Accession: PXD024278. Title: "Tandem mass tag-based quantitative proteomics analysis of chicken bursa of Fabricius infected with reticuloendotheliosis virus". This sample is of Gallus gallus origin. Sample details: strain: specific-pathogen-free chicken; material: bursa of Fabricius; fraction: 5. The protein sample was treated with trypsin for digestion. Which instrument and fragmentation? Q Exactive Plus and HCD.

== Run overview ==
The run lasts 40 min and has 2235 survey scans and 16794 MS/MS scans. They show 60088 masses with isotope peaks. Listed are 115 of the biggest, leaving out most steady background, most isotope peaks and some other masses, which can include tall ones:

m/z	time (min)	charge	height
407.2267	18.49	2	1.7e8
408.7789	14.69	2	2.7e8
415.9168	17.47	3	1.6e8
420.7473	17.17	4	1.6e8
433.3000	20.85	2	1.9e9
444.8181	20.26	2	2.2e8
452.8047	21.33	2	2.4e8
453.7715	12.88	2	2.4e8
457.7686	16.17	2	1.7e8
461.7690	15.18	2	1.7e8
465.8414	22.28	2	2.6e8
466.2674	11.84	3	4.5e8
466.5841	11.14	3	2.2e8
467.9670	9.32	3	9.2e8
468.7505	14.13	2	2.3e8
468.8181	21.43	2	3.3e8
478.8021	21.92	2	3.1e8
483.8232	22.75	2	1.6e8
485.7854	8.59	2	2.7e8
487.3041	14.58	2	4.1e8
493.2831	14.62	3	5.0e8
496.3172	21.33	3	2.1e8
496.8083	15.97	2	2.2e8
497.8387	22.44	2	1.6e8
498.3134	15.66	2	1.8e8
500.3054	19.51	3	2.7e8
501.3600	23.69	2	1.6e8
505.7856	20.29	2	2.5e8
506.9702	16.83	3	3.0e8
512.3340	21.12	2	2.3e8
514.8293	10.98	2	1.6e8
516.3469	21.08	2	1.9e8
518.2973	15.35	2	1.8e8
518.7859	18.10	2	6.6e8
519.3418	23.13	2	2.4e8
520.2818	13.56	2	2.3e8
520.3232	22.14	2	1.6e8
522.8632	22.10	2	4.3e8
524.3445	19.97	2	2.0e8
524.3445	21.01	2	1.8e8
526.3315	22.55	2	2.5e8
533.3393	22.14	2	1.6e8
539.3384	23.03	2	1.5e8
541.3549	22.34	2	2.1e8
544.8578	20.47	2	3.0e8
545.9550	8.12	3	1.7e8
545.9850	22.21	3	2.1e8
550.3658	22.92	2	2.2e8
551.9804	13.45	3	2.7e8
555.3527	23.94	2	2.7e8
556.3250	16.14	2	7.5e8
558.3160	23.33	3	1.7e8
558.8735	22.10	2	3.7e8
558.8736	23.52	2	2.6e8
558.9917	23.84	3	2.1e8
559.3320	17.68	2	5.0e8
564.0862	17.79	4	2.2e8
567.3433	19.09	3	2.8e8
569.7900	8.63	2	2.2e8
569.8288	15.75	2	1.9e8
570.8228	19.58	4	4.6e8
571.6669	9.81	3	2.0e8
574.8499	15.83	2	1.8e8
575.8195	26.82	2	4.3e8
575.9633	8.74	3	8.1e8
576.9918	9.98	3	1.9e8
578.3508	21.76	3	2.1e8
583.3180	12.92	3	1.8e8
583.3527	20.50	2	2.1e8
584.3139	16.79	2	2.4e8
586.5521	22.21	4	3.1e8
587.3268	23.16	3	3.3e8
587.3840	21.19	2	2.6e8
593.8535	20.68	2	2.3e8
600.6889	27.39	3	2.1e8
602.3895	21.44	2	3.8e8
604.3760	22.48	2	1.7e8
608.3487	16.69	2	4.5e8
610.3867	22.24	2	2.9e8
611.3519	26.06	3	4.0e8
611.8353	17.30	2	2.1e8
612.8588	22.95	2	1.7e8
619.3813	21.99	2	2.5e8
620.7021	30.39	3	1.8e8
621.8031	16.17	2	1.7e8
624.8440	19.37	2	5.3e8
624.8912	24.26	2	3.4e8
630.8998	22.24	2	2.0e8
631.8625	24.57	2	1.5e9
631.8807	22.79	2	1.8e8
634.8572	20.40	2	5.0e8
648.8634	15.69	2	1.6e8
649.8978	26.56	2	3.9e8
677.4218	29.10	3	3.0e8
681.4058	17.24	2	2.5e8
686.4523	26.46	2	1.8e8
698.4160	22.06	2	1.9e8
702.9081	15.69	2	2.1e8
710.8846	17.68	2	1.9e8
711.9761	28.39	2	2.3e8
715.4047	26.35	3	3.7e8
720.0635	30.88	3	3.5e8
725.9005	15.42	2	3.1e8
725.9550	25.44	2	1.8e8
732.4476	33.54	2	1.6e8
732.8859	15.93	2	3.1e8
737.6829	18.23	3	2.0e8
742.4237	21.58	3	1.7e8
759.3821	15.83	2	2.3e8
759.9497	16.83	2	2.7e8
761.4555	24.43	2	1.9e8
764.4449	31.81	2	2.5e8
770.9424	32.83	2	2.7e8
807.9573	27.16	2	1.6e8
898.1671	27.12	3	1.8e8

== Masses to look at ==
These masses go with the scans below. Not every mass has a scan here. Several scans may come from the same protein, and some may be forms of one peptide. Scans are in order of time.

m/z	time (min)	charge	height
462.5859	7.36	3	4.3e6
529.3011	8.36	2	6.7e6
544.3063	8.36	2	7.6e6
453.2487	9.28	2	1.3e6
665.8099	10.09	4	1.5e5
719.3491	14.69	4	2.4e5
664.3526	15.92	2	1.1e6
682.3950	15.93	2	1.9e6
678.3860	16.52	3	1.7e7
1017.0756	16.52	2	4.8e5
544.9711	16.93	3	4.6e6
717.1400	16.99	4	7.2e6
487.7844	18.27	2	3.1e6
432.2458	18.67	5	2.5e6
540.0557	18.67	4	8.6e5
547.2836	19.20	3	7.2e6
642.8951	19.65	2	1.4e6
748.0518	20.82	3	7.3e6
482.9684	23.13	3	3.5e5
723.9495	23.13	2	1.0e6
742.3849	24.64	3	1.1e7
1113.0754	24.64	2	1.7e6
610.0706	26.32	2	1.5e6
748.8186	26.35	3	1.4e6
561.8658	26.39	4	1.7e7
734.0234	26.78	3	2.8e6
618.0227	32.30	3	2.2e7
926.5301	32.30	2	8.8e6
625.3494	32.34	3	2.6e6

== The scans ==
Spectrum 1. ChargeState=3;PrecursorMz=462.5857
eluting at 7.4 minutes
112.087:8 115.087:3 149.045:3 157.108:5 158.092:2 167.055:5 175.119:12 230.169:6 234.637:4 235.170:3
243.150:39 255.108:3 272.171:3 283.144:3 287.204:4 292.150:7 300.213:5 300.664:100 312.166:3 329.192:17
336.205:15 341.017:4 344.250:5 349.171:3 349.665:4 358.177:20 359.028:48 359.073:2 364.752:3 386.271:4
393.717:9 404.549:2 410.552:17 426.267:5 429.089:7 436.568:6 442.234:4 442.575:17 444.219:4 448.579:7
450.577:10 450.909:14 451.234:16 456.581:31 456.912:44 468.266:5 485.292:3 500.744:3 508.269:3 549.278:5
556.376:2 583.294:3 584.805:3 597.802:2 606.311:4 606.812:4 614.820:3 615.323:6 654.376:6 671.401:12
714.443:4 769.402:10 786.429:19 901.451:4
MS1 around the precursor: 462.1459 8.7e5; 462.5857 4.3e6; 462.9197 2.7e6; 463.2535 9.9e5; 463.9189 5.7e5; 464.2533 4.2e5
Fragment ions: 112.087 (immonium R-NH3); 157.108 (y1-H2O); 158.092 (y1-NH3); 175.119 (y1); 230.169 (intact tag); 234.637 (y4-NH3++); 243.150 (y4++); 272.171 (y2); 292.150 (y5-NH3++); 300.664 (y5++); 312.166 (y3-NH3); 329.192 (y3); 336.205 (b4++); 349.171 (y6-H2O++); 349.665 (y6-NH3++); 358.177 (y6++); 386.271 (b1); 393.717 (b5++); 426.267 (b2-NH3); 451.234 (b6++); 456.581 (parent-H2O+++); 456.912 (parent-NH3+++); 468.266 (y4-NH3); 485.292 (y4); 500.744 (y9++); 549.278 (b8-NH3++); 556.376 (b3); 583.294 (y5-NH3); 597.802 (b9-NH3++); 606.311 (b9++); 606.812 (b9++ 13C); 654.376 (b4-NH3); 671.401 (b4); 769.402 (b5-NH3); 786.429 (b5); 901.451 (b6)
Top candidate: (+229.16)-RGLDDDRGPR
Chance of being right: 99%
Protein: Eukaryotic translation initiation factor 3 subunit A (EIF3A, A0A8V0XE72)

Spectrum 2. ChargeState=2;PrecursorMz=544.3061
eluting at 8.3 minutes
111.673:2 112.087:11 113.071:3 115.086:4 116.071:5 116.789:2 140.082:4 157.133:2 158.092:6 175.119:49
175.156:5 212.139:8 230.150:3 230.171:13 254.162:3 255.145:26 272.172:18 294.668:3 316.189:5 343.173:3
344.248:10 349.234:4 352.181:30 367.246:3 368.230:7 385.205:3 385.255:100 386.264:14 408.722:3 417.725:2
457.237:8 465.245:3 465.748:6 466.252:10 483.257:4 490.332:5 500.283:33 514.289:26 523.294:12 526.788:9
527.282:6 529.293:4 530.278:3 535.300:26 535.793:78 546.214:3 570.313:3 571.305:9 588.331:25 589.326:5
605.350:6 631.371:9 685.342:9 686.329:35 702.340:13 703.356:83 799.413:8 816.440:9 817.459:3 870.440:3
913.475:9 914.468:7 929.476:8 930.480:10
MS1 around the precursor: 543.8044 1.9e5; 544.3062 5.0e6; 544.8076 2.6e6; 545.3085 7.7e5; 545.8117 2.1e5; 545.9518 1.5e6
Fragment ions: 112.087 (immonium R-NH3); 158.092 (y1-NH3); 175.119 (y1); 230.171 (intact tag); 254.162 (y2-H2O); 255.145 (y2-NH3); 272.172 (y2); 343.173 (b4-H2O++); 352.181 (b4++); 367.246 (y3-H2O); 368.230 (y3-NH3); 385.255 (y3); 408.722 (b5++); 483.257 (y4-NH3); 500.283 (y4); 535.300 (parent-H2O++); 535.793 (parent-NH3++); 570.313 (b3-H2O); 571.305 (b3-NH3); 588.331 (b3); 685.342 (b4-H2O); 686.329 (b4-NH3); 702.340 (y6); 703.356 (b4); 799.413 (b5-NH3); 816.440 (b5)
Top candidate: (+229.16)-RSDDLPR
Chance of being right: 99%
Protein: Eukaryotic translation initiation factor 3 subunit A (EIF3A, A0A8V0XE72)

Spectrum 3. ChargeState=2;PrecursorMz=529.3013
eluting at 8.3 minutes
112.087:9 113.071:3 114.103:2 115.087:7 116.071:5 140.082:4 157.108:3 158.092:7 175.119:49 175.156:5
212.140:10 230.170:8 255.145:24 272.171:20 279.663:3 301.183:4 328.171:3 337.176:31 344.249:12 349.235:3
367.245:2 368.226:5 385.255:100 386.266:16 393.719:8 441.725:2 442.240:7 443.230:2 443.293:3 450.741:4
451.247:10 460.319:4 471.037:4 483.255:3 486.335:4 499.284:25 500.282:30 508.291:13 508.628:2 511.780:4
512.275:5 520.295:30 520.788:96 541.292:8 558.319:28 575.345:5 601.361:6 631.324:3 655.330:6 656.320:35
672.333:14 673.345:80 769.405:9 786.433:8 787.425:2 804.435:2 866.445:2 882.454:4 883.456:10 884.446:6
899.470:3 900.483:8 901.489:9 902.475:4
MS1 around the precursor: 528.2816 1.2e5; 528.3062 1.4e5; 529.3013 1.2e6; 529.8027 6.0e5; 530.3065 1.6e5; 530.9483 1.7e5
Fragment ions: 112.087 (immonium R-NH3); 157.108 (y1-H2O); 158.092 (y1-NH3); 175.119 (y1); 230.170 (intact tag); 255.145 (y2-NH3); 272.171 (y2); 328.171 (b4-H2O++); 337.176 (b4++); 367.245 (y3-H2O); 368.226 (y3-NH3); 385.255 (y3); 393.719 (b5++); 442.240 (b6++); 443.293 (b2); 483.255 (y4-NH3); 500.282 (y4); 520.295 (parent-H2O++); 520.788 (parent-NH3++); 541.292 (b3-NH3); 558.319 (b3); 655.330 (b4-H2O); 656.320 (b4-NH3); 672.333 (y6); 673.345 (b4); 769.405 (b5-NH3); 786.433 (b5)
Top candidate: (+229.16)-RGDDLPR
Chance of being right: 99%
Protein: Eukaryotic translation initiation factor 3 subunit A (EIF3A, A0A8V0XE72)

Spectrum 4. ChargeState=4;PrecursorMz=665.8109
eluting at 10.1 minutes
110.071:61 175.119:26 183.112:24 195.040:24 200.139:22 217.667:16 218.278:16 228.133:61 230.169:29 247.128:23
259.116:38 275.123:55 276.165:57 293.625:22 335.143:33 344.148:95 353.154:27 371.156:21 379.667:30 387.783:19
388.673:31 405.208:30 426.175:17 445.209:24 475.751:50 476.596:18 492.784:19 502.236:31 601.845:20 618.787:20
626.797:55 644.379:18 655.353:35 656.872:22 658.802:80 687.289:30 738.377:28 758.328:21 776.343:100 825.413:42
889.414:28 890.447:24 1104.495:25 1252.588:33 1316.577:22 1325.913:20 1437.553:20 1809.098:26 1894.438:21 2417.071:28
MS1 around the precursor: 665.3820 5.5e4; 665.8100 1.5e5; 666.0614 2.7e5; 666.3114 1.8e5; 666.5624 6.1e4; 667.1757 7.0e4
Fragment ions: 110.071 (immonium H); 175.119 (y1); 200.139 (IN-CO internal); 228.133 (IN internal); 247.128 (a2); 259.116 (b4++); 275.123 (b2); 276.165 (y2); 293.625 (b5-H2O++); 344.148 (b6-H2O++); 353.154 (b6++); 371.156 (b3-H2O); 379.667 (b7-H2O++); 388.673 (b7++); 405.208 (y3); 445.209 (b8++); 502.236 (b9++); 626.797 (y11-CH4SO++); 655.353 (y5); 658.802 (y11++); 687.289 (b6-H2O); 758.328 (b7-H2O); 776.343 (b7); 825.413 (y7-CH4SO); 889.414 (b8); 1104.495 (y9); 1252.588 (y11-CH4SO); 1316.577 (y11)
Top candidate: HHNQSTAINLNNPDSQSM(+15.99)HLETR
Chance of being right: 99%
Protein: Eukaryotic translation initiation factor 3 subunit A (EIF3A, A0A8V0XE72)

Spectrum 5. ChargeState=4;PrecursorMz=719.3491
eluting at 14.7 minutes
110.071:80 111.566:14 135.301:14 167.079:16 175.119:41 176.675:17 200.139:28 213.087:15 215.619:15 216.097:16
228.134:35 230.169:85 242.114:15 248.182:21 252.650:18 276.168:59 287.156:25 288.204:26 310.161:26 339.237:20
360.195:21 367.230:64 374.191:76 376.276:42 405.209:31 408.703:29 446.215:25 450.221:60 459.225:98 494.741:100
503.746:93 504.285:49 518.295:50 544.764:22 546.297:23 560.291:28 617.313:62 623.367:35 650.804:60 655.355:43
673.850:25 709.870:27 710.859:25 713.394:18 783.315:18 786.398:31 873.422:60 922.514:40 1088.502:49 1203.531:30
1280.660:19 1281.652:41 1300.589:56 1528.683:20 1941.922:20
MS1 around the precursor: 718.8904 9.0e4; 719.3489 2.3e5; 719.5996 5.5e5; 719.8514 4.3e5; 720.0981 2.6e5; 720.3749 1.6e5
Relative to scan 4, the neutral mass is about 214.15 Da heavier. The peaks in common include scan 4's y1, y2, y3 and y5.
Fragment ions: 110.071 (immonium H); 175.119 (y1); 200.139 (IN-CO internal); 213.087 (PD internal); 216.097 (QS internal); 228.134 (IN internal); 230.169 (intact tag); 252.650 (b2++); 276.168 (y2); 310.161 (b3++); 339.237 (a1); 367.230 (b1); 374.191 (b4++); 405.209 (y3); 408.703 (b5-H2O++); 459.225 (b6-H2O++); 494.741 (b7-H2O++); 503.746 (b7++); 504.285 (b2); 518.295 (y4); 544.764 (y9++); 560.291 (b8++); 617.313 (b9++); 650.804 (y11++); 655.355 (y5); 673.850 (b10++); 786.398 (y6); 873.422 (y7); 1088.502 (y9); 1203.531 (y10); 1300.589 (y11); 1528.683 (y13)
Top candidate: (+229.16)-HHN(+0.98)QSTAINLNNPDSQSMHLETR
Chance of being right: 95%
Protein: Eukaryotic translation initiation factor 3 subunit A (EIF3A, A0A8V0XE72)

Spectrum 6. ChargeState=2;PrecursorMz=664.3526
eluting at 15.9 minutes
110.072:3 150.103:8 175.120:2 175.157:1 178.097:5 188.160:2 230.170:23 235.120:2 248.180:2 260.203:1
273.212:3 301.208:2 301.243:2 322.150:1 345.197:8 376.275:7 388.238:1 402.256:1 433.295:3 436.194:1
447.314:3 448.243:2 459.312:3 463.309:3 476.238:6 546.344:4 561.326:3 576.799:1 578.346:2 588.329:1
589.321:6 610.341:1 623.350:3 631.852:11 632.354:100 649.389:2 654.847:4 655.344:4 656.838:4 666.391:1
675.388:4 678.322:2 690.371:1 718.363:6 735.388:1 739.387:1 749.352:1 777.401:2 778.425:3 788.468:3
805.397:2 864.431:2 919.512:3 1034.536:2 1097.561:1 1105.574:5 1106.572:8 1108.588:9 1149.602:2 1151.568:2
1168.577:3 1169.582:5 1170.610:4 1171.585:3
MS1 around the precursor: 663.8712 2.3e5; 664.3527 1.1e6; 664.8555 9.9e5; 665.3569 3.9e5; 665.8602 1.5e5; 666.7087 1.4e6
Fragment ions: 230.170 (intact tag); 345.197 (b1); 376.275 (y1); 448.243 (a2); 459.312 (y2-CH4SO); 476.238 (b2); 546.344 (y3-CH4SO); 561.326 (a3); 589.321 (b3); 610.341 (y3); 632.354 (parent-CH4SO++); 655.344 (parent-H2O++); 675.388 (y4-CH4SO); 690.371 (a4); 718.363 (b4); 739.387 (y4); 777.401 (a5); 788.468 (y5-CH4SO); 805.397 (b5); 919.512 (y6-CH4SO)
Top candidate: (+229.16)-DMIESM(+15.99)K(+229.16)
Chance of being right: 99%
Protein: NAD(P) transhydrogenase, mitochondrial (NNT, A0A8V0YP51)

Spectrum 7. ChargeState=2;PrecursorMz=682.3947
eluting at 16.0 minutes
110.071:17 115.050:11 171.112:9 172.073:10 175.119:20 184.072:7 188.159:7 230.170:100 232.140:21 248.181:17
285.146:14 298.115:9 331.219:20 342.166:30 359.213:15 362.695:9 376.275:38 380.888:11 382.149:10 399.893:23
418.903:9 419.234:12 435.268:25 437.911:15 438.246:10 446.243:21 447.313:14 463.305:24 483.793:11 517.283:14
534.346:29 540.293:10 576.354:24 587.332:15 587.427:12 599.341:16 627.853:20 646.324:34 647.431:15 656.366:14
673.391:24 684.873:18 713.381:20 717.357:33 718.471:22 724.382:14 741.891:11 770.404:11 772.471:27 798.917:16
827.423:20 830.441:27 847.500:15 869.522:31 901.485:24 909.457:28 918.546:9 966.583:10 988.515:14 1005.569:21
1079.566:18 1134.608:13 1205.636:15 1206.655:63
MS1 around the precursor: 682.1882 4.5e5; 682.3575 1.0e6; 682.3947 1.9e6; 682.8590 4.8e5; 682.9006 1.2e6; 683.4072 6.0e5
Fragment ions: 230.170 (intact tag); 331.219 (a1); 359.213 (b1); 376.275 (y1); 446.243 (b2); 463.305 (y2); 517.283 (b3); 534.346 (y3); 646.324 (b4); 647.431 (y4); 673.391 (parent-H2O++); 717.357 (b5); 718.471 (y5); 830.441 (b6); 847.500 (y6); 901.485 (b7); 918.546 (y7); 988.515 (b8); 1005.569 (y8)
Top candidate: (+229.16)-ESAEALASK(+229.16)
Chance of being right: 99%
Protein: Shootin-1 (SHTN1, A0A8V0ZT01)

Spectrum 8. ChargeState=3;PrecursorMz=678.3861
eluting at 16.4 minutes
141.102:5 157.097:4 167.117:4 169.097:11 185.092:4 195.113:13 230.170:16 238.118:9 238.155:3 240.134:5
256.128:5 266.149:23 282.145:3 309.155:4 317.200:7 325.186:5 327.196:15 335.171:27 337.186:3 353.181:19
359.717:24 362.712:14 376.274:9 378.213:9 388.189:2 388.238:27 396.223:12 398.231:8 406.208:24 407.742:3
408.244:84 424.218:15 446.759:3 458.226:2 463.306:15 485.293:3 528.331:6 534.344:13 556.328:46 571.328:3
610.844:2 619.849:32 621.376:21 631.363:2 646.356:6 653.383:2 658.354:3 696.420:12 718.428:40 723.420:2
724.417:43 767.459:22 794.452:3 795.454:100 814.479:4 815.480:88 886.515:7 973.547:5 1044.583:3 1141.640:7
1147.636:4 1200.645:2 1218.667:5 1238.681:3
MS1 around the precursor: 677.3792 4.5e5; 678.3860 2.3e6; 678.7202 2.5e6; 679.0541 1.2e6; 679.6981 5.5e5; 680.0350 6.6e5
Fragment ions: 141.102 (AP-CO internal); 157.097 (PS-CO internal); 167.117 (PP-CO internal); 169.097 (AP internal); 185.092 (PS internal); 195.113 (PP internal); 230.170 (intact tag); 238.118 (PAS-H2O internal); 240.134 (APA internal); 256.128 (PAS internal); 266.149 (PAP internal); 282.145 (PPS internal); 317.200 (b1); 337.186 (APAP internal); 353.181 (PPAS internal); 359.717 (y5++); 376.274 (y1); 388.238 (b2); 408.244 (y6++); 424.218 (PPASA internal); 463.306 (y2); 485.293 (b3); 528.331 (a4); 534.344 (y3); 556.328 (b4); 571.328 (y10++); 610.844 (y11-H2O++); 619.849 (y11++); 621.376 (y4); 646.356 (y12-H2O++); 653.383 (b5); 696.420 (a6); 718.428 (y5); 724.417 (b6); 767.459 (a7); 795.454 (b7); 815.480 (y6); 886.515 (y7); 973.547 (y8); 1044.583 (y9); 1141.640 (y10); 1147.636 (b11); 1200.645 (b12-H2O); 1218.667 (b12); 1238.681 (y11)
Top candidate: (+229.16)-SAPAPAAPPASAPPSASK(+229.16)
Chance of being right: 99%
Protein: Eukaryotic translation initiation factor 3 subunit A (EIF3A, A0A8V0XE72)

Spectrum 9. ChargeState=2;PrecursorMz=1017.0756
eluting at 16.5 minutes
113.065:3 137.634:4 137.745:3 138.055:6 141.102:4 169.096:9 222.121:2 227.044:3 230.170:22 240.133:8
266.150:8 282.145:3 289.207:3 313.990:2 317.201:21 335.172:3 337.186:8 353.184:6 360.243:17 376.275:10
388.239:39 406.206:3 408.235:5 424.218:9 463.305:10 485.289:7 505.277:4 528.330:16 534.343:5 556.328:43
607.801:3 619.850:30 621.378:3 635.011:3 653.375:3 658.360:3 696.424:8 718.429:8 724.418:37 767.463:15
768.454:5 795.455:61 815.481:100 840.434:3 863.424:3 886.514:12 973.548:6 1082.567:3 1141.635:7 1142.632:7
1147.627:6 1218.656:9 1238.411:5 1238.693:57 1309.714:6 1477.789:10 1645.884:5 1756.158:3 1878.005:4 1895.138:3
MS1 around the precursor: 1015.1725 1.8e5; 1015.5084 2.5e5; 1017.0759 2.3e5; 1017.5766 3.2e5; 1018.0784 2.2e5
The same neutral mass as scan 8, in a different charge state and at about the same time. Recurring here: that scan's y4, y5, y6, y7, y8, y10, y11 and y11++.
Fragment ions: 141.102 (AP-CO internal); 169.096 (AP internal); 230.170 (intact tag); 240.133 (APA internal); 266.150 (PAP internal); 282.145 (PPS internal); 289.207 (a1); 317.201 (b1); 337.186 (APAP internal); 360.243 (a2); 376.275 (y1); 388.239 (b2); 424.218 (PPASA internal); 463.305 (y2); 485.289 (b3); 505.277 (PAPAAP internal); 528.330 (a4); 534.343 (y3); 556.328 (b4); 619.850 (y11++); 621.378 (y4); 653.375 (b5); 696.424 (a6); 718.429 (y5); 724.418 (b6); 767.463 (a7); 795.455 (b7); 815.481 (y6); 886.514 (y7); 973.548 (y8); 1141.635 (y10); 1142.632 (y10 13C); 1147.627 (b11); 1218.656 (b12); 1238.693 (y11); 1309.714 (y12); 1645.884 (y16)
Top candidate: (+229.16)-SAPAPAAPPASAPPSASK(+229.16)
Chance of being right: 99%
Protein: Eukaryotic translation initiation factor 3 subunit A (EIF3A, A0A8V0XE72)

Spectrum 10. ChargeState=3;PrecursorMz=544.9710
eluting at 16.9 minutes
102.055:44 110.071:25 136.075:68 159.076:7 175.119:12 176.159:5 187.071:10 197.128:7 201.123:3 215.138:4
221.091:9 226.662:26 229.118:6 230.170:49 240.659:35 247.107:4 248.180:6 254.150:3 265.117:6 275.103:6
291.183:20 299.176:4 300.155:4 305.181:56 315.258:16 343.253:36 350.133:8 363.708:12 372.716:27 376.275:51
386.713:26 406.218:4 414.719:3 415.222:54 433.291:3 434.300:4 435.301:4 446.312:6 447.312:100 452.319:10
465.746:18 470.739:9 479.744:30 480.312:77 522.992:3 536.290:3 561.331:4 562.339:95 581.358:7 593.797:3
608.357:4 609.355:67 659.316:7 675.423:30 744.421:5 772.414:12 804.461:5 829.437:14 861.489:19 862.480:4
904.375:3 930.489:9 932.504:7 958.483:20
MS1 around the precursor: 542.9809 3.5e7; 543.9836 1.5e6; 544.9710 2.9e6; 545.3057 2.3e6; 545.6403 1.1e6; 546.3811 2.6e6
Fragment ions: 102.055 (immonium E); 110.071 (immonium H); 136.075 (immonium Y); 159.076 (GE-CO internal); 187.071 (GE internal); 201.123 (LD-CO internal); 221.091 (YG internal); 229.118 (LD internal); 230.170 (intact tag); 240.659 (b2++); 300.155 (GEL internal); 305.181 (b3++); 315.258 (a1); 343.253 (b1); 350.133 (EYG internal); 376.275 (y1); 386.713 (b4++); 406.218 (b5-H2O++); 415.222 (b5++); 447.312 (y2); 452.319 (a2); 470.739 (b6-H2O++); 479.744 (b6++); 480.312 (b2); 536.290 (b7++); 562.339 (y3); 581.358 (a3); 593.797 (b8++); 609.355 (b3); 675.423 (y4); 744.421 (a4); 772.414 (b4); 804.461 (y5); 829.437 (b5); 861.489 (y6); 930.489 (a6); 958.483 (b6)
Top candidate: (+229.16)-IHEYGELDAK(+229.16)
Chance of being right: 99%
Protein: Protein SDA1 (SDAD1, A0A8V0XLN0)

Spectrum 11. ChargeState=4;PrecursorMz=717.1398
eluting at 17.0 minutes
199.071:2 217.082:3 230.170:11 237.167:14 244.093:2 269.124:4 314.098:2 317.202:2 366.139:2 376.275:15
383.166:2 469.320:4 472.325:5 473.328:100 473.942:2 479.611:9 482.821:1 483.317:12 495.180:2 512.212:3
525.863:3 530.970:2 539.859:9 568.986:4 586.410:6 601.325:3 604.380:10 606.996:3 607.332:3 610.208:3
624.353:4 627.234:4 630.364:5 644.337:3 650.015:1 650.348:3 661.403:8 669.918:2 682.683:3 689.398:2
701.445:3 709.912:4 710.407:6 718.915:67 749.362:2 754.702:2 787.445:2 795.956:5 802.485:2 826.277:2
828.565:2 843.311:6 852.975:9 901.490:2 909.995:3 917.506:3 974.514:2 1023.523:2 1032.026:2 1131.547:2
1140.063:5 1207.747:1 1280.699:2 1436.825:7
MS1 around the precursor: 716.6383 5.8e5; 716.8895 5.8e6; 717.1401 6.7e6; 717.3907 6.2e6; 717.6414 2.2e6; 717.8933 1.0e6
Fragment ions: 199.071 (DT-H2O internal); 217.082 (DT internal); 230.170 (intact tag); 237.167 (y2++); 244.093 (EN internal); 269.124 (PGN internal); 376.275 (y1); 383.166 (PGNN internal); 473.328 (y2); 479.611 (b8+++); 483.317 (b4++); 512.212 (PGNNE internal); 530.970 (b10+++); 539.859 (b5++); 568.986 (b11+++); 586.410 (y3); 604.380 (b6++); 606.996 (b12+++); 607.332 (b12+++ 13C); 627.234 (PGNNED internal); 650.015 (b13+++); 650.348 (b13+++ 13C); 661.403 (b7++); 701.445 (y4); 709.912 (b8-H2O++); 710.407 (b8-NH3++); 718.915 (b8++); 787.445 (b10-NH3++); 795.956 (b10++); 802.485 (y5); 828.565 (b3); 852.975 (b11++); 901.490 (b12-NH3++); 909.995 (b12++); 917.506 (y6); 974.514 (b13++); 1023.523 (b14-NH3++); 1032.026 (b14++); 1131.547 (b16-NH3++); 1140.063 (b16++); 1207.747 (b6); 1436.825 (b8)
Top candidate: (+229.16)-IK(+229.16)QHLENDPGNNEDTDIPK(+229.16) with an M+1 precursor
Chance of being right: 99%
Protein: Thioredoxin-like protein 1 (TXNL1, A0A8V0Y035)

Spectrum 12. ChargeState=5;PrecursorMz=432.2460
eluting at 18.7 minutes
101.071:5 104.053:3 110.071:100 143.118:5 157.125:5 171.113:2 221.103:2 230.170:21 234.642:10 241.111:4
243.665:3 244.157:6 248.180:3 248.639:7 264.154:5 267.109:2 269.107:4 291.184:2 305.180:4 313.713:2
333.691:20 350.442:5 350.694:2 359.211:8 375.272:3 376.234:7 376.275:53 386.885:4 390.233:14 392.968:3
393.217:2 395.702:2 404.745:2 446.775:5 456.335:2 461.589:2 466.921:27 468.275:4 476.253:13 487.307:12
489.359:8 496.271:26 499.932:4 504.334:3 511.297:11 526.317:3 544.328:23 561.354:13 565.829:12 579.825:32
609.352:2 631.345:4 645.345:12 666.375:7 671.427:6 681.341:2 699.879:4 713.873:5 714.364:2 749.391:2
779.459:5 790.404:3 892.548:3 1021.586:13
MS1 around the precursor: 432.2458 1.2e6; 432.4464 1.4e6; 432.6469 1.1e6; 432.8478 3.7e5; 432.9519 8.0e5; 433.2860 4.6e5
Fragment ions: 101.071 (immonium Q); 104.053 (immonium M); 110.071 (immonium H); 143.118 (LG-CO internal); 171.113 (LG internal); 230.170 (intact tag); 241.111 (HM-CO internal); 244.157 (y2-NH3++); 248.639 (b2++); 267.109 (EH internal); 269.107 (HM internal); 305.180 (b3++); 333.691 (b4++); 359.211 (b1); 376.275 (y1); 386.885 (b8+++); 390.233 (b5++); 446.775 (b6++); 468.275 (a2); 476.253 (b10+++); 487.307 (y2-NH3); 496.271 (b2); 499.932 (b11+++); 504.334 (y2); 511.297 (b7++); 544.328 (y3-NH3); 561.354 (y3); 579.825 (b8++); 609.352 (b3); 645.345 (b9++); 666.375 (b4); 713.873 (b10++); 749.391 (b11++); 779.459 (b5); 892.548 (b6); 1021.586 (b7)
Top candidate: (+229.16)-EHLGLLEHMHAVGQK(+229.16)
Chance of being right: 99%
Protein: Aprataxin (APTX, P61798)

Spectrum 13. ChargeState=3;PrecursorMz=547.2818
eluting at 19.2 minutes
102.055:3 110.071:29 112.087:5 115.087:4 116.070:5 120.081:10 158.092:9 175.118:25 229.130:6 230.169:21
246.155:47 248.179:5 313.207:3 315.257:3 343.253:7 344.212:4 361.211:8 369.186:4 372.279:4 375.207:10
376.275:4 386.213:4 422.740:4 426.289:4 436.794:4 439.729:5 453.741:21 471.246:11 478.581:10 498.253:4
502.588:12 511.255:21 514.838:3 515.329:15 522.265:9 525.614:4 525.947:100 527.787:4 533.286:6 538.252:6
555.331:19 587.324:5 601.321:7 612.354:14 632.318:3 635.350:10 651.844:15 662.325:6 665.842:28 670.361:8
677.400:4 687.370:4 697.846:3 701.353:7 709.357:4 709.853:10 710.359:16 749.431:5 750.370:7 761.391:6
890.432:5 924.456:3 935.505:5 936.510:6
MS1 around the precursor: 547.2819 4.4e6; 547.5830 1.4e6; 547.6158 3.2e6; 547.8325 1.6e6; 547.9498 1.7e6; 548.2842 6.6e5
Fragment ions: 102.055 (immonium E); 112.087 (immonium R-NH3); 120.081 (immonium F); 158.092 (y1-NH3); 175.118 (y1); 229.130 (y2-NH3); 230.169 (intact tag); 246.155 (y2); 426.289 (b2-CH4SO); 453.741 (y7++); 511.255 (y8++); 522.265 (y4); 525.947 (parent-CH4SO+++); 555.331 (b3-CH4SO); 601.321 (b3-H2O); 632.318 (y10++); 635.350 (y5); 670.361 (b4-CH4SO); 697.846 (b9++); 750.370 (y6)
Top candidate: (+229.16)-M(+15.99)LEDRDLFEAR
Chance of being right: 99%
Protein: Eukaryotic translation initiation factor 3 subunit A (EIF3A, A0A8V0XE72)

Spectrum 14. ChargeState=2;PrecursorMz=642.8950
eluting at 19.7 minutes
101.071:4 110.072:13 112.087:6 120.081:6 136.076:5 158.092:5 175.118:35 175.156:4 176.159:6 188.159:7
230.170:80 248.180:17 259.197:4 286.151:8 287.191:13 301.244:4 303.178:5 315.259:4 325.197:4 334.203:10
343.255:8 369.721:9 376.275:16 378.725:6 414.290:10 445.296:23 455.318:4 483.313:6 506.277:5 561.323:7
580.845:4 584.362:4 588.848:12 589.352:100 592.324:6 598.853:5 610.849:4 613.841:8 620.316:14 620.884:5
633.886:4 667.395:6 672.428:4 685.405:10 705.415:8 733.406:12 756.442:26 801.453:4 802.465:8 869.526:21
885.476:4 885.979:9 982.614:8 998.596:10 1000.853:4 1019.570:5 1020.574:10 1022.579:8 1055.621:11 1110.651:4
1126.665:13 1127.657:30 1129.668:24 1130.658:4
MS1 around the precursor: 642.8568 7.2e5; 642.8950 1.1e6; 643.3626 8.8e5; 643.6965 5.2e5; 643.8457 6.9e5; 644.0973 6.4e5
Fragment ions: 101.071 (immonium Q); 112.087 (immonium R-NH3); 158.092 (y1-NH3); 175.118 (y1); 230.170 (intact tag); 259.197 (a1); 286.151 (y2-NH3); 287.191 (b1); 303.178 (y2); 455.318 (a3); 483.313 (b3); 584.362 (b4); 633.886 (parent-H2O++); 667.395 (b5-H2O); 685.405 (b5); 756.442 (b6); 802.465 (y7); 869.526 (b7); 982.614 (b8); 998.596 (y9); 1110.651 (b9)
Top candidate: (+229.16)-GPVTTAIIQR
Chance of being right: 99%
Protein: Mitochondrial translational initiation factor 2 (MTIF2, A0A8V0YXW5)

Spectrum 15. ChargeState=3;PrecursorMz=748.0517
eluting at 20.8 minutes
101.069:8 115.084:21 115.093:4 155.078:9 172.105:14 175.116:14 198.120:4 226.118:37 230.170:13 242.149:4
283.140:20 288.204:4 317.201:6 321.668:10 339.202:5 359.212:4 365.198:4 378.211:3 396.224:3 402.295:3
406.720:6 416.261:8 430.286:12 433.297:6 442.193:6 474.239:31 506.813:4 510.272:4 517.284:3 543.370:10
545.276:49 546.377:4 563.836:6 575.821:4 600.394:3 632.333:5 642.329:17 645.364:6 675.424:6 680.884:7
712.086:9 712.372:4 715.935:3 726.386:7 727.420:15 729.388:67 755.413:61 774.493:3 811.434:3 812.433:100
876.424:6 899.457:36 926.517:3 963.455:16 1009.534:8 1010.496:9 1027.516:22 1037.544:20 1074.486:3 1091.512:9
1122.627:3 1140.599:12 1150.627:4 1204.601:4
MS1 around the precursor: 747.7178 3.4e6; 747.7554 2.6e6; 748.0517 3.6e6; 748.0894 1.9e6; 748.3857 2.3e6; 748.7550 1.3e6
Fragment ions: 226.118 (PQ internal); 230.170 (intact tag); 242.149 (QL internal); 283.140 (GPQ internal); 288.204 (y2); 339.202 (PQL internal); 359.212 (b1); 365.198 (y6++); 396.224 (LGPQ internal); 416.261 (y3); 442.193 (PSEQ internal); 474.239 (b2); 517.284 (a3); 545.276 (b3); 632.333 (y5); 642.329 (b4); 726.386 (parent-CH4SO+++); 727.420 (a5); 729.388 (y6); 755.413 (b5); 812.433 (b6); 876.424 (y7); 899.457 (y8-CH4SO); 963.455 (y8); 1027.516 (y9-CH4SO); 1037.544 (b8); 1074.486 (y9-NH3); 1091.512 (y9); 1122.627 (a9); 1140.599 (y10-CH4SO); 1150.627 (b9); 1204.601 (y10)
Top candidate: (+229.16)-EDAPLGPQLQSM(+15.99)PSEQIR with an M+1 precursor
Chance of being right: 99%
Protein: Eukaryotic translation initiation factor 3 subunit A (EIF3A, A0A8V0XE72)

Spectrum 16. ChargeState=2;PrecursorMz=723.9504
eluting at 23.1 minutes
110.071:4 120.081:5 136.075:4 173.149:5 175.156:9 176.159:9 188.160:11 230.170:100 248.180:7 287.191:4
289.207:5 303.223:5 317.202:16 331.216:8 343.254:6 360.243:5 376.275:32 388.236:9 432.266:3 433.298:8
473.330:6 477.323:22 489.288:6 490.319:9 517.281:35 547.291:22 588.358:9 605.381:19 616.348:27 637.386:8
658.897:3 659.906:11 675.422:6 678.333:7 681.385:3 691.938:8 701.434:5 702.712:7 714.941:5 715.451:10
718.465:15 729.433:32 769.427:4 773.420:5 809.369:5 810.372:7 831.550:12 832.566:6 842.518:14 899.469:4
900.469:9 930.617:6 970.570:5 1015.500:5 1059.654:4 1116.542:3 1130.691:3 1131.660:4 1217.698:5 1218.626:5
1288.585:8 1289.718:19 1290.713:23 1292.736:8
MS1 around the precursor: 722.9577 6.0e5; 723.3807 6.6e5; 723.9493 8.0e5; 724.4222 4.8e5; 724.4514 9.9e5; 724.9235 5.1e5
Fragment ions: 230.170 (intact tag); 289.207 (a1); 317.202 (b1); 360.243 (a2); 376.275 (y1); 388.236 (b2); 477.323 (y2); 489.288 (a3); 517.281 (b3); 588.358 (y3-NH3); 605.381 (y3); 616.348 (b4); 701.434 (y4-NH3); 714.941 (parent-H2O++); 718.465 (y4); 729.433 (b5); 831.550 (y5); 842.518 (b6); 930.617 (y6); 970.570 (b7); 1059.654 (y7); 1130.691 (y8)
Top candidate: (+229.16)-SAEVLLQTK(+229.16)
Chance of being right: 99%
Protein: Golgin A4 (GOLGA4, A0A8V0Z9P4)
Another precursor seems to contribute: (+229.16)-TTDMMFGGK(+229.16) [z=2] - 432.266 (b2); 433.298 (y2); 490.319 (y3); 547.291 (b3); 637.386 (y4); 678.333 (b4); 809.369 (b5); 899.469 (y6)

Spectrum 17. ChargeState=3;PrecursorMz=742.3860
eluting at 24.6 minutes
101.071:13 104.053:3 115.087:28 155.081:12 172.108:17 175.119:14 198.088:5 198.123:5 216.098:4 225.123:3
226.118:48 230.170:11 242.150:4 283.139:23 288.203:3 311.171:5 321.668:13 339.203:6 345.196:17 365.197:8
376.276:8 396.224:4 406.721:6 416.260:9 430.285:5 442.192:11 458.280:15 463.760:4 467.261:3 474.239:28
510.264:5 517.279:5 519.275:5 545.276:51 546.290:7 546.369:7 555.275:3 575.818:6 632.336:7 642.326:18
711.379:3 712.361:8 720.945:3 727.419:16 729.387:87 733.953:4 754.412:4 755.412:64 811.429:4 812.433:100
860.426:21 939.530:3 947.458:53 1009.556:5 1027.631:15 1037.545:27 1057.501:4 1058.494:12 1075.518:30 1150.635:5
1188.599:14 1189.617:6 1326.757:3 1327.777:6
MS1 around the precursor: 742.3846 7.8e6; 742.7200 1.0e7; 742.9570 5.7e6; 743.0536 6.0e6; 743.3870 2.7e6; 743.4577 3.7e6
Fragment ions: 101.071 (immonium Q); 104.053 (immonium M); 155.081 (GP internal); 175.119 (y1); 198.088 (QS-H2O internal); 198.123 (PQ-CO internal); 216.098 (QS internal); 226.118 (PQ internal); 230.170 (intact tag); 242.150 (QL internal); 283.139 (GPQ internal); 288.203 (y2); 339.203 (PQL internal); 365.197 (y6++); 396.224 (LGPQ internal); 416.260 (y3); 442.192 (PSEQ internal); 467.261 (PQLQ internal); 474.239 (b2); 517.279 (a3); 545.276 (b3); 555.275 (PSEQI internal); 632.336 (y5); 642.326 (b4); 711.379 (y6-H2O); 712.361 (y6-NH3); 727.419 (a5); 729.387 (y6); 755.412 (b5); 812.433 (b6); 860.426 (y7); 947.458 (y8); 1009.556 (a8); 1037.545 (b8); 1057.501 (y9-H2O); 1058.494 (y9-NH3); 1075.518 (y9); 1150.635 (b9); 1188.599 (y10)
Top candidate: (+229.16)-EDAPLGPQLQSMPSEQIR
Chance of being right: 95%
Protein: Eukaryotic translation initiation factor 3 subunit A (EIF3A, A0A8V0XE72)

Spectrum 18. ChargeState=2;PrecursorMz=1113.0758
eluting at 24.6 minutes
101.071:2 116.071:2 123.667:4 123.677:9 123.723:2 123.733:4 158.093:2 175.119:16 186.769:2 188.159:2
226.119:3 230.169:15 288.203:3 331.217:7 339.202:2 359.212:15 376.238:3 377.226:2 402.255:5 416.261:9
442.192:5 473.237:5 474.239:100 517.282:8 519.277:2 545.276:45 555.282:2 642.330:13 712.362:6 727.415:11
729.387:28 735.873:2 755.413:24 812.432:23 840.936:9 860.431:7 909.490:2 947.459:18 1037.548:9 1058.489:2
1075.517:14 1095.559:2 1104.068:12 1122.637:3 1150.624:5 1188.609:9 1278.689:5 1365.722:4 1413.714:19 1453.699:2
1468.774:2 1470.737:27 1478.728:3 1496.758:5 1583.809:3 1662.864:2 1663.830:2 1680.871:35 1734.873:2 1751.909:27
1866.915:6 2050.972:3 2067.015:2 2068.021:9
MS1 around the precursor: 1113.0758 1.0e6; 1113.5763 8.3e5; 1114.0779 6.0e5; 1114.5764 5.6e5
The same neutral mass as scan 17, at another charge and at about the same time. Shared peaks include scan 17's y1, y2, y3, y6, y7, y8, y9 and y10.
Fragment ions: 101.071 (immonium Q); 158.093 (y1-NH3); 175.119 (y1); 226.119 (PQ internal); 230.169 (intact tag); 288.203 (y2); 331.217 (a1); 339.202 (PQL internal); 359.212 (b1); 416.261 (y3); 442.192 (PSEQ internal); 474.239 (b2); 517.282 (a3); 545.276 (b3); 642.330 (b4); 712.362 (y6-NH3); 727.415 (a5); 729.387 (y6); 735.873 (y13++); 755.413 (b5); 812.432 (b6); 840.936 (y15++); 860.431 (y7); 909.490 (b7); 947.459 (y8); 1037.548 (b8); 1058.489 (y9-NH3); 1075.517 (y9); 1104.068 (parent-H2O++); 1122.637 (a9); 1150.624 (b9); 1188.609 (y10); 1278.689 (b10); 1365.722 (b11); 1413.714 (y12); 1453.699 (y13-NH3); 1468.774 (a12); 1470.737 (y13); 1496.758 (b12); 1583.809 (y14); 1663.830 (b14-NH3); 1734.873 (y16-NH3); 1751.909 (y16)
Top candidate: (+229.16)-EDAPLGPQLQSMPSEQIR
Chance of being right: 99%
Protein: Eukaryotic translation initiation factor 3 subunit A (EIF3A, A0A8V0XE72)

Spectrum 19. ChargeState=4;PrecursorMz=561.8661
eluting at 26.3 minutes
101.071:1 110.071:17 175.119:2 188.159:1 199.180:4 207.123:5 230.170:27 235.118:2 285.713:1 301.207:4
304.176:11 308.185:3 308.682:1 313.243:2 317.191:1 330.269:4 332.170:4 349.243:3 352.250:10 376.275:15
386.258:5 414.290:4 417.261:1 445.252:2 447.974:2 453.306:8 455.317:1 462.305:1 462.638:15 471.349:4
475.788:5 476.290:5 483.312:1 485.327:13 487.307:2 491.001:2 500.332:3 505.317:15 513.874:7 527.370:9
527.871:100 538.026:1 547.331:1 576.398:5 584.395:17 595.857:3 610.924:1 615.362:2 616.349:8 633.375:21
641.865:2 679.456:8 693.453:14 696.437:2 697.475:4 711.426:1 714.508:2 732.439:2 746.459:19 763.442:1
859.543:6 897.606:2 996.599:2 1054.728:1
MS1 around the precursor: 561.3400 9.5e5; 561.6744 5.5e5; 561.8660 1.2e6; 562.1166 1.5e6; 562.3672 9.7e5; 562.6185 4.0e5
Fragment ions: 101.071 (immonium Q); 110.071 (immonium H); 207.123 (PH-CO internal); 230.170 (intact tag); 235.118 (PH internal); 301.207 (b1); 308.185 (y3-H2O++); 317.191 (y3++); 332.170 (PPH internal); 376.275 (y1); 414.290 (b2); 445.252 (PPHL internal); 455.317 (K(+229.16)P internal); 462.638 (b9+++); 471.349 (IK(+229.16) internal); 485.327 (b3); 487.307 (y2-H2O); 500.332 (b10+++); 505.317 (y2); 527.871 (b6++); 538.026 (b11+++); 547.331 (y7++); 576.398 (b7++); 584.395 (b4); 595.857 (y8++); 615.362 (y3-H2O); 616.349 (y3-NH3); 633.375 (y3); 693.453 (b9++); 697.475 (b5); 746.459 (y4); 859.543 (y5); 996.599 (y6); 1054.728 (b6)
Top candidate: (+229.16)-ALAVIK(+229.16)PPHLLQEK(+229.16)
Chance of being right: 99%
Protein: Eukaryotic translation initiation factor 3 subunit A (EIF3A, A0A8V0XE72)

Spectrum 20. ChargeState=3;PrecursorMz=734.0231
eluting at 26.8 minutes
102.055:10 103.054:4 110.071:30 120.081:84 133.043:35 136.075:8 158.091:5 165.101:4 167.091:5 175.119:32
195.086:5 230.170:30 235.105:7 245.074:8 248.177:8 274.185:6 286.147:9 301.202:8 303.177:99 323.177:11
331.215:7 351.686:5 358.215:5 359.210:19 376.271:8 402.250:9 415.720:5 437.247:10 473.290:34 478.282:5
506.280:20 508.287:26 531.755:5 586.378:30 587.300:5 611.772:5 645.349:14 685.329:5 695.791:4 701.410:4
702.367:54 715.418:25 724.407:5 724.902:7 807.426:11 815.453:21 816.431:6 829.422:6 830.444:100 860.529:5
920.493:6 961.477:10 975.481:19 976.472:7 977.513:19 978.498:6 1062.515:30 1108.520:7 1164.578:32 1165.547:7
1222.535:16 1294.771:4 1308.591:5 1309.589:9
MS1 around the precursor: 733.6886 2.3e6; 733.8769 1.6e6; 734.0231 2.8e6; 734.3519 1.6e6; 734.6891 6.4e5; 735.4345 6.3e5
Fragment ions: 102.055 (immonium E); 110.071 (immonium H); 120.081 (immonium F); 133.043 (immonium C(cam)); 136.075 (immonium Y); 158.091 (y1-NH3); 167.091 (GH-CO internal); 175.119 (y1); 195.086 (GH internal); 230.170 (intact tag); 235.105 (AY internal); 245.074 (ED internal); 274.185 (y2); 301.202 (b1); 323.177 (y5++); 351.686 (y6++); 402.250 (b2); 437.247 (y3); 473.290 (b3); 508.287 (y4); 531.755 (y9++); 586.378 (b4); 611.772 (y10++); 645.349 (y5); 702.367 (y6); 715.418 (b5); 815.453 (y7); 830.444 (b6); 975.481 (y8); 977.513 (b7); 1062.515 (y9); 1222.535 (y10)
Top candidate: (+229.16)-ATALEDFC(+57.02)SC(+57.02)LGHAYVR with an M+1 precursor
Chance of being right: 99%
Protein: Palmitoyl-protein thioesterase ABHD10, mitochondrial (ABHD10, F1NKJ7)

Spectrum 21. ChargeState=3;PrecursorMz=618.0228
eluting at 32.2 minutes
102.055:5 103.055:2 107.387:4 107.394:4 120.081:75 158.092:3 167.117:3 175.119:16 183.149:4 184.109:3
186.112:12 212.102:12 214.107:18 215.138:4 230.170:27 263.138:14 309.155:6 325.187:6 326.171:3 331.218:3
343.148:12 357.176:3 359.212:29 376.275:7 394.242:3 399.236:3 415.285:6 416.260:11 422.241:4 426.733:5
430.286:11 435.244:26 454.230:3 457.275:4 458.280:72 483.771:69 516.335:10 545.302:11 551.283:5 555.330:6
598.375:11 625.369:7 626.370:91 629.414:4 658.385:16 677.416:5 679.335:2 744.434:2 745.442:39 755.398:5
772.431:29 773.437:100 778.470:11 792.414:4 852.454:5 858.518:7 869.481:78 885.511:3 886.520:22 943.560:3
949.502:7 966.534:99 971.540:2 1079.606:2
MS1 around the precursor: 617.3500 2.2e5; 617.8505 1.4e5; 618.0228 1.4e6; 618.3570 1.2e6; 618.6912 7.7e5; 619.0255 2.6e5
Fragment ions: 102.055 (immonium E); 120.081 (immonium F); 158.092 (y1-NH3); 175.119 (y1); 184.109 (PN-CO internal); 212.102 (PN internal); 230.170 (intact tag); 309.155 (PPN internal); 325.187 (PNL internal); 331.218 (a1); 357.176 (NLE internal); 359.212 (b1); 399.236 (y3-NH3); 416.260 (y3); 422.241 (LPPN internal); 426.733 (y7-NH3++); 430.286 (a2); 435.244 (y7++); 454.230 (PNLE internal); 458.280 (b2); 483.771 (y8++); 545.302 (y4); 551.283 (PPNLE internal); 555.330 (b3); 598.375 (a4); 626.370 (b4); 658.385 (y5); 679.335 (PPNLEQ internal); 745.442 (a5); 755.398 (y6-NH3); 772.431 (y6); 773.437 (b5); 852.454 (y7-NH3); 869.481 (y7); 886.520 (b6); 949.502 (y8-NH3); 966.534 (y8)
Top candidate: (+229.16)-EVPAFLPPNLEQLR
Chance of being right: 99%
Protein: Keratocan (PRELP, A0A8V1A1E8)

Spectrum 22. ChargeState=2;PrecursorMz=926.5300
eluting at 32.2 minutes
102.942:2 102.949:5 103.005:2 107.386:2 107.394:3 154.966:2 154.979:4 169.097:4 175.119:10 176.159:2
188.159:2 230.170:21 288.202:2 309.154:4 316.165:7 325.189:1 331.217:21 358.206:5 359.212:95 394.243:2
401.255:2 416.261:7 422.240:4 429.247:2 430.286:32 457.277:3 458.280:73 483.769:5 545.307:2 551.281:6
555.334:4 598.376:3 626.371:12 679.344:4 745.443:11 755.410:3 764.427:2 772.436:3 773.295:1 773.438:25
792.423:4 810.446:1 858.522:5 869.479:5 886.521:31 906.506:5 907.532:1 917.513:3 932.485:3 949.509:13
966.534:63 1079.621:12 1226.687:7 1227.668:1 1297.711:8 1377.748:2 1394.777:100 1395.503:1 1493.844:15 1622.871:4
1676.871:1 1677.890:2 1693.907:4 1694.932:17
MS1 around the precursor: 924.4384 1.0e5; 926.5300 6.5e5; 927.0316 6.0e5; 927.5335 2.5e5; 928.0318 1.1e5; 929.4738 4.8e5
Same neutral mass as scan 21, in a different charge state and at about the same time. Recurring here: scan 21's b6, y1, y3, y4, y6, y7, y8 and y8++.
Fragment ions: 169.097 (PA internal); 175.119 (y1); 230.170 (intact tag); 288.202 (y2); 309.154 (PPN internal); 316.165 (PAF internal); 325.189 (PNL internal); 331.217 (a1); 359.212 (b1); 416.261 (y3); 422.240 (LPPN internal); 429.247 (PAFL internal); 430.286 (a2); 458.280 (b2); 483.769 (y8++); 545.307 (y4); 551.281 (PPNLE internal); 555.334 (b3); 598.376 (a4); 626.371 (b4); 679.344 (PPNLEQ internal); 745.443 (a5); 755.410 (y6-NH3); 772.436 (y6); 773.438 (b5); 858.522 (a6); 869.479 (y7); 886.521 (b6); 949.509 (y8-NH3); 966.534 (y8); 1079.621 (y9); 1226.687 (y10); 1377.748 (y12-NH3); 1394.777 (y12); 1493.844 (y13)
Top candidate: (+229.16)-EVPAFLPPNLEQLR
Chance of being right: 99%
Protein: Keratocan (PRELP, A0A8V1A1E8)

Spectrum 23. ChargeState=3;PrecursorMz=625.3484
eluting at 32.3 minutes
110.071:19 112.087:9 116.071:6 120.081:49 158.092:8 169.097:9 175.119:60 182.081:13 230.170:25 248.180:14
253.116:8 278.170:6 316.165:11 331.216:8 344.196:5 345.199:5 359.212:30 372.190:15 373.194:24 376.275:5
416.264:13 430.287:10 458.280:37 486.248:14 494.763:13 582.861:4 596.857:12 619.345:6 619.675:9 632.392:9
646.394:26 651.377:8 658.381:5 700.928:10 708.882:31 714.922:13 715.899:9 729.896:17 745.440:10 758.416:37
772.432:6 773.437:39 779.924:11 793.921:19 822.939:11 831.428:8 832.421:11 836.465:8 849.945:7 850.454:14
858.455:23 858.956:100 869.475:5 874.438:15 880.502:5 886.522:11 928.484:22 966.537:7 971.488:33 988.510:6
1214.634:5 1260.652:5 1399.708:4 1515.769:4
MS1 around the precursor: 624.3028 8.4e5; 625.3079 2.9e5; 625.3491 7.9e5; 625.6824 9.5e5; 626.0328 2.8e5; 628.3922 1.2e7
Fragment ions: no ion series assigned
Top candidate: no confident match

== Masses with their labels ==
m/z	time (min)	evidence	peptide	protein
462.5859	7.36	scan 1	(+229.16)-RGLDDDRGPR	EIF3A
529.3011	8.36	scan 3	(+229.16)-RGDDLPR	EIF3A
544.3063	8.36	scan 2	(+229.16)-RSDDLPR	EIF3A
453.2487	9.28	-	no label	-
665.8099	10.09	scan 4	HHNQSTAINLNNPDSQSM(+15.99)HLETR	EIF3A
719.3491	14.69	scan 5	(+229.16)-HHN(+0.98)QSTAINLNNPDSQSMHLETR	EIF3A
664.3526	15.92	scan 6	(+229.16)-DMIESM(+15.99)K(+229.16)	NNT
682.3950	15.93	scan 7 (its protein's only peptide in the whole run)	(+229.16)-ESAEALASK(+229.16)	SHTN1 (rests on one peptide)
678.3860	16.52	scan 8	(+229.16)-SAPAPAAPPASAPPSASK(+229.16)	EIF3A
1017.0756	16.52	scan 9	(+229.16)-SAPAPAAPPASAPPSASK(+229.16)	EIF3A
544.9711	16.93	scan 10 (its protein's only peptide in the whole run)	(+229.16)-IHEYGELDAK(+229.16)	SDAD1 (rests on one peptide)
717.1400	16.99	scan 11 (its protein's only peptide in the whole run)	(+229.16)-IK(+229.16)QHLENDPGNNEDTDIPK(+229.16) with an M+1 precursor	TXNL1 (rests on one peptide)
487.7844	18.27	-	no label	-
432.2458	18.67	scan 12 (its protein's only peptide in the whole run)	(+229.16)-EHLGLLEHMHAVGQK(+229.16)	APTX (rests on one peptide)
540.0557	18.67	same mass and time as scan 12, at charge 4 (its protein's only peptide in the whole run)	(+229.16)-EHLGLLEHMHAVGQK(+229.16)	APTX (rests on one peptide)
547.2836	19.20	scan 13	(+229.16)-M(+15.99)LEDRDLFEAR	EIF3A
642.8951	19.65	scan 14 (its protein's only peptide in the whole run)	(+229.16)-GPVTTAIIQR	MTIF2 (rests on one peptide)
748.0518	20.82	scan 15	(+229.16)-EDAPLGPQLQSM(+15.99)PSEQIR with an M+1 precursor	EIF3A
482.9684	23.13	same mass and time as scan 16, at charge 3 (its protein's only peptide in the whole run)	(+229.16)-SAEVLLQTK(+229.16)	GOLGA4 (rests on one peptide)
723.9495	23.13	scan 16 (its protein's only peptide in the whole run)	(+229.16)-SAEVLLQTK(+229.16)	GOLGA4 (rests on one peptide)
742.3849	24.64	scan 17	(+229.16)-EDAPLGPQLQSMPSEQIR	EIF3A
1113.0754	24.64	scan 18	(+229.16)-EDAPLGPQLQSMPSEQIR	EIF3A
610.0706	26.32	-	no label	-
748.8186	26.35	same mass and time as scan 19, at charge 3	(+229.16)-ALAVIK(+229.16)PPHLLQEK(+229.16)	EIF3A
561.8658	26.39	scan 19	(+229.16)-ALAVIK(+229.16)PPHLLQEK(+229.16)	EIF3A
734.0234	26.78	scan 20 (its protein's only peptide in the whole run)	(+229.16)-ATALEDFC(+57.02)SC(+57.02)LGHAYVR with an M+1 precursor	ABHD10 (rests on one peptide)
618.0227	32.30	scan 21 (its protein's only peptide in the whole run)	(+229.16)-EVPAFLPPNLEQLR	PRELP (rests on one peptide)
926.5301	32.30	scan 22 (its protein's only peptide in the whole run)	(+229.16)-EVPAFLPPNLEQLR	PRELP (rests on one peptide)
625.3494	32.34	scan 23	no label	-

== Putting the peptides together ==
- Scans 1, 2, 3, 4, 5, 8, 9, 13, 15, 17, 18 and 19: 8 peptides of Eukaryotic translation initiation factor 3 subunit A (EIF3A, A0A8V0XE72). These scans cover residues 211-233, 503-520, 533-546, 753-763, 933-946, 1145-1154 and 1338-1355 of its 1394 residues.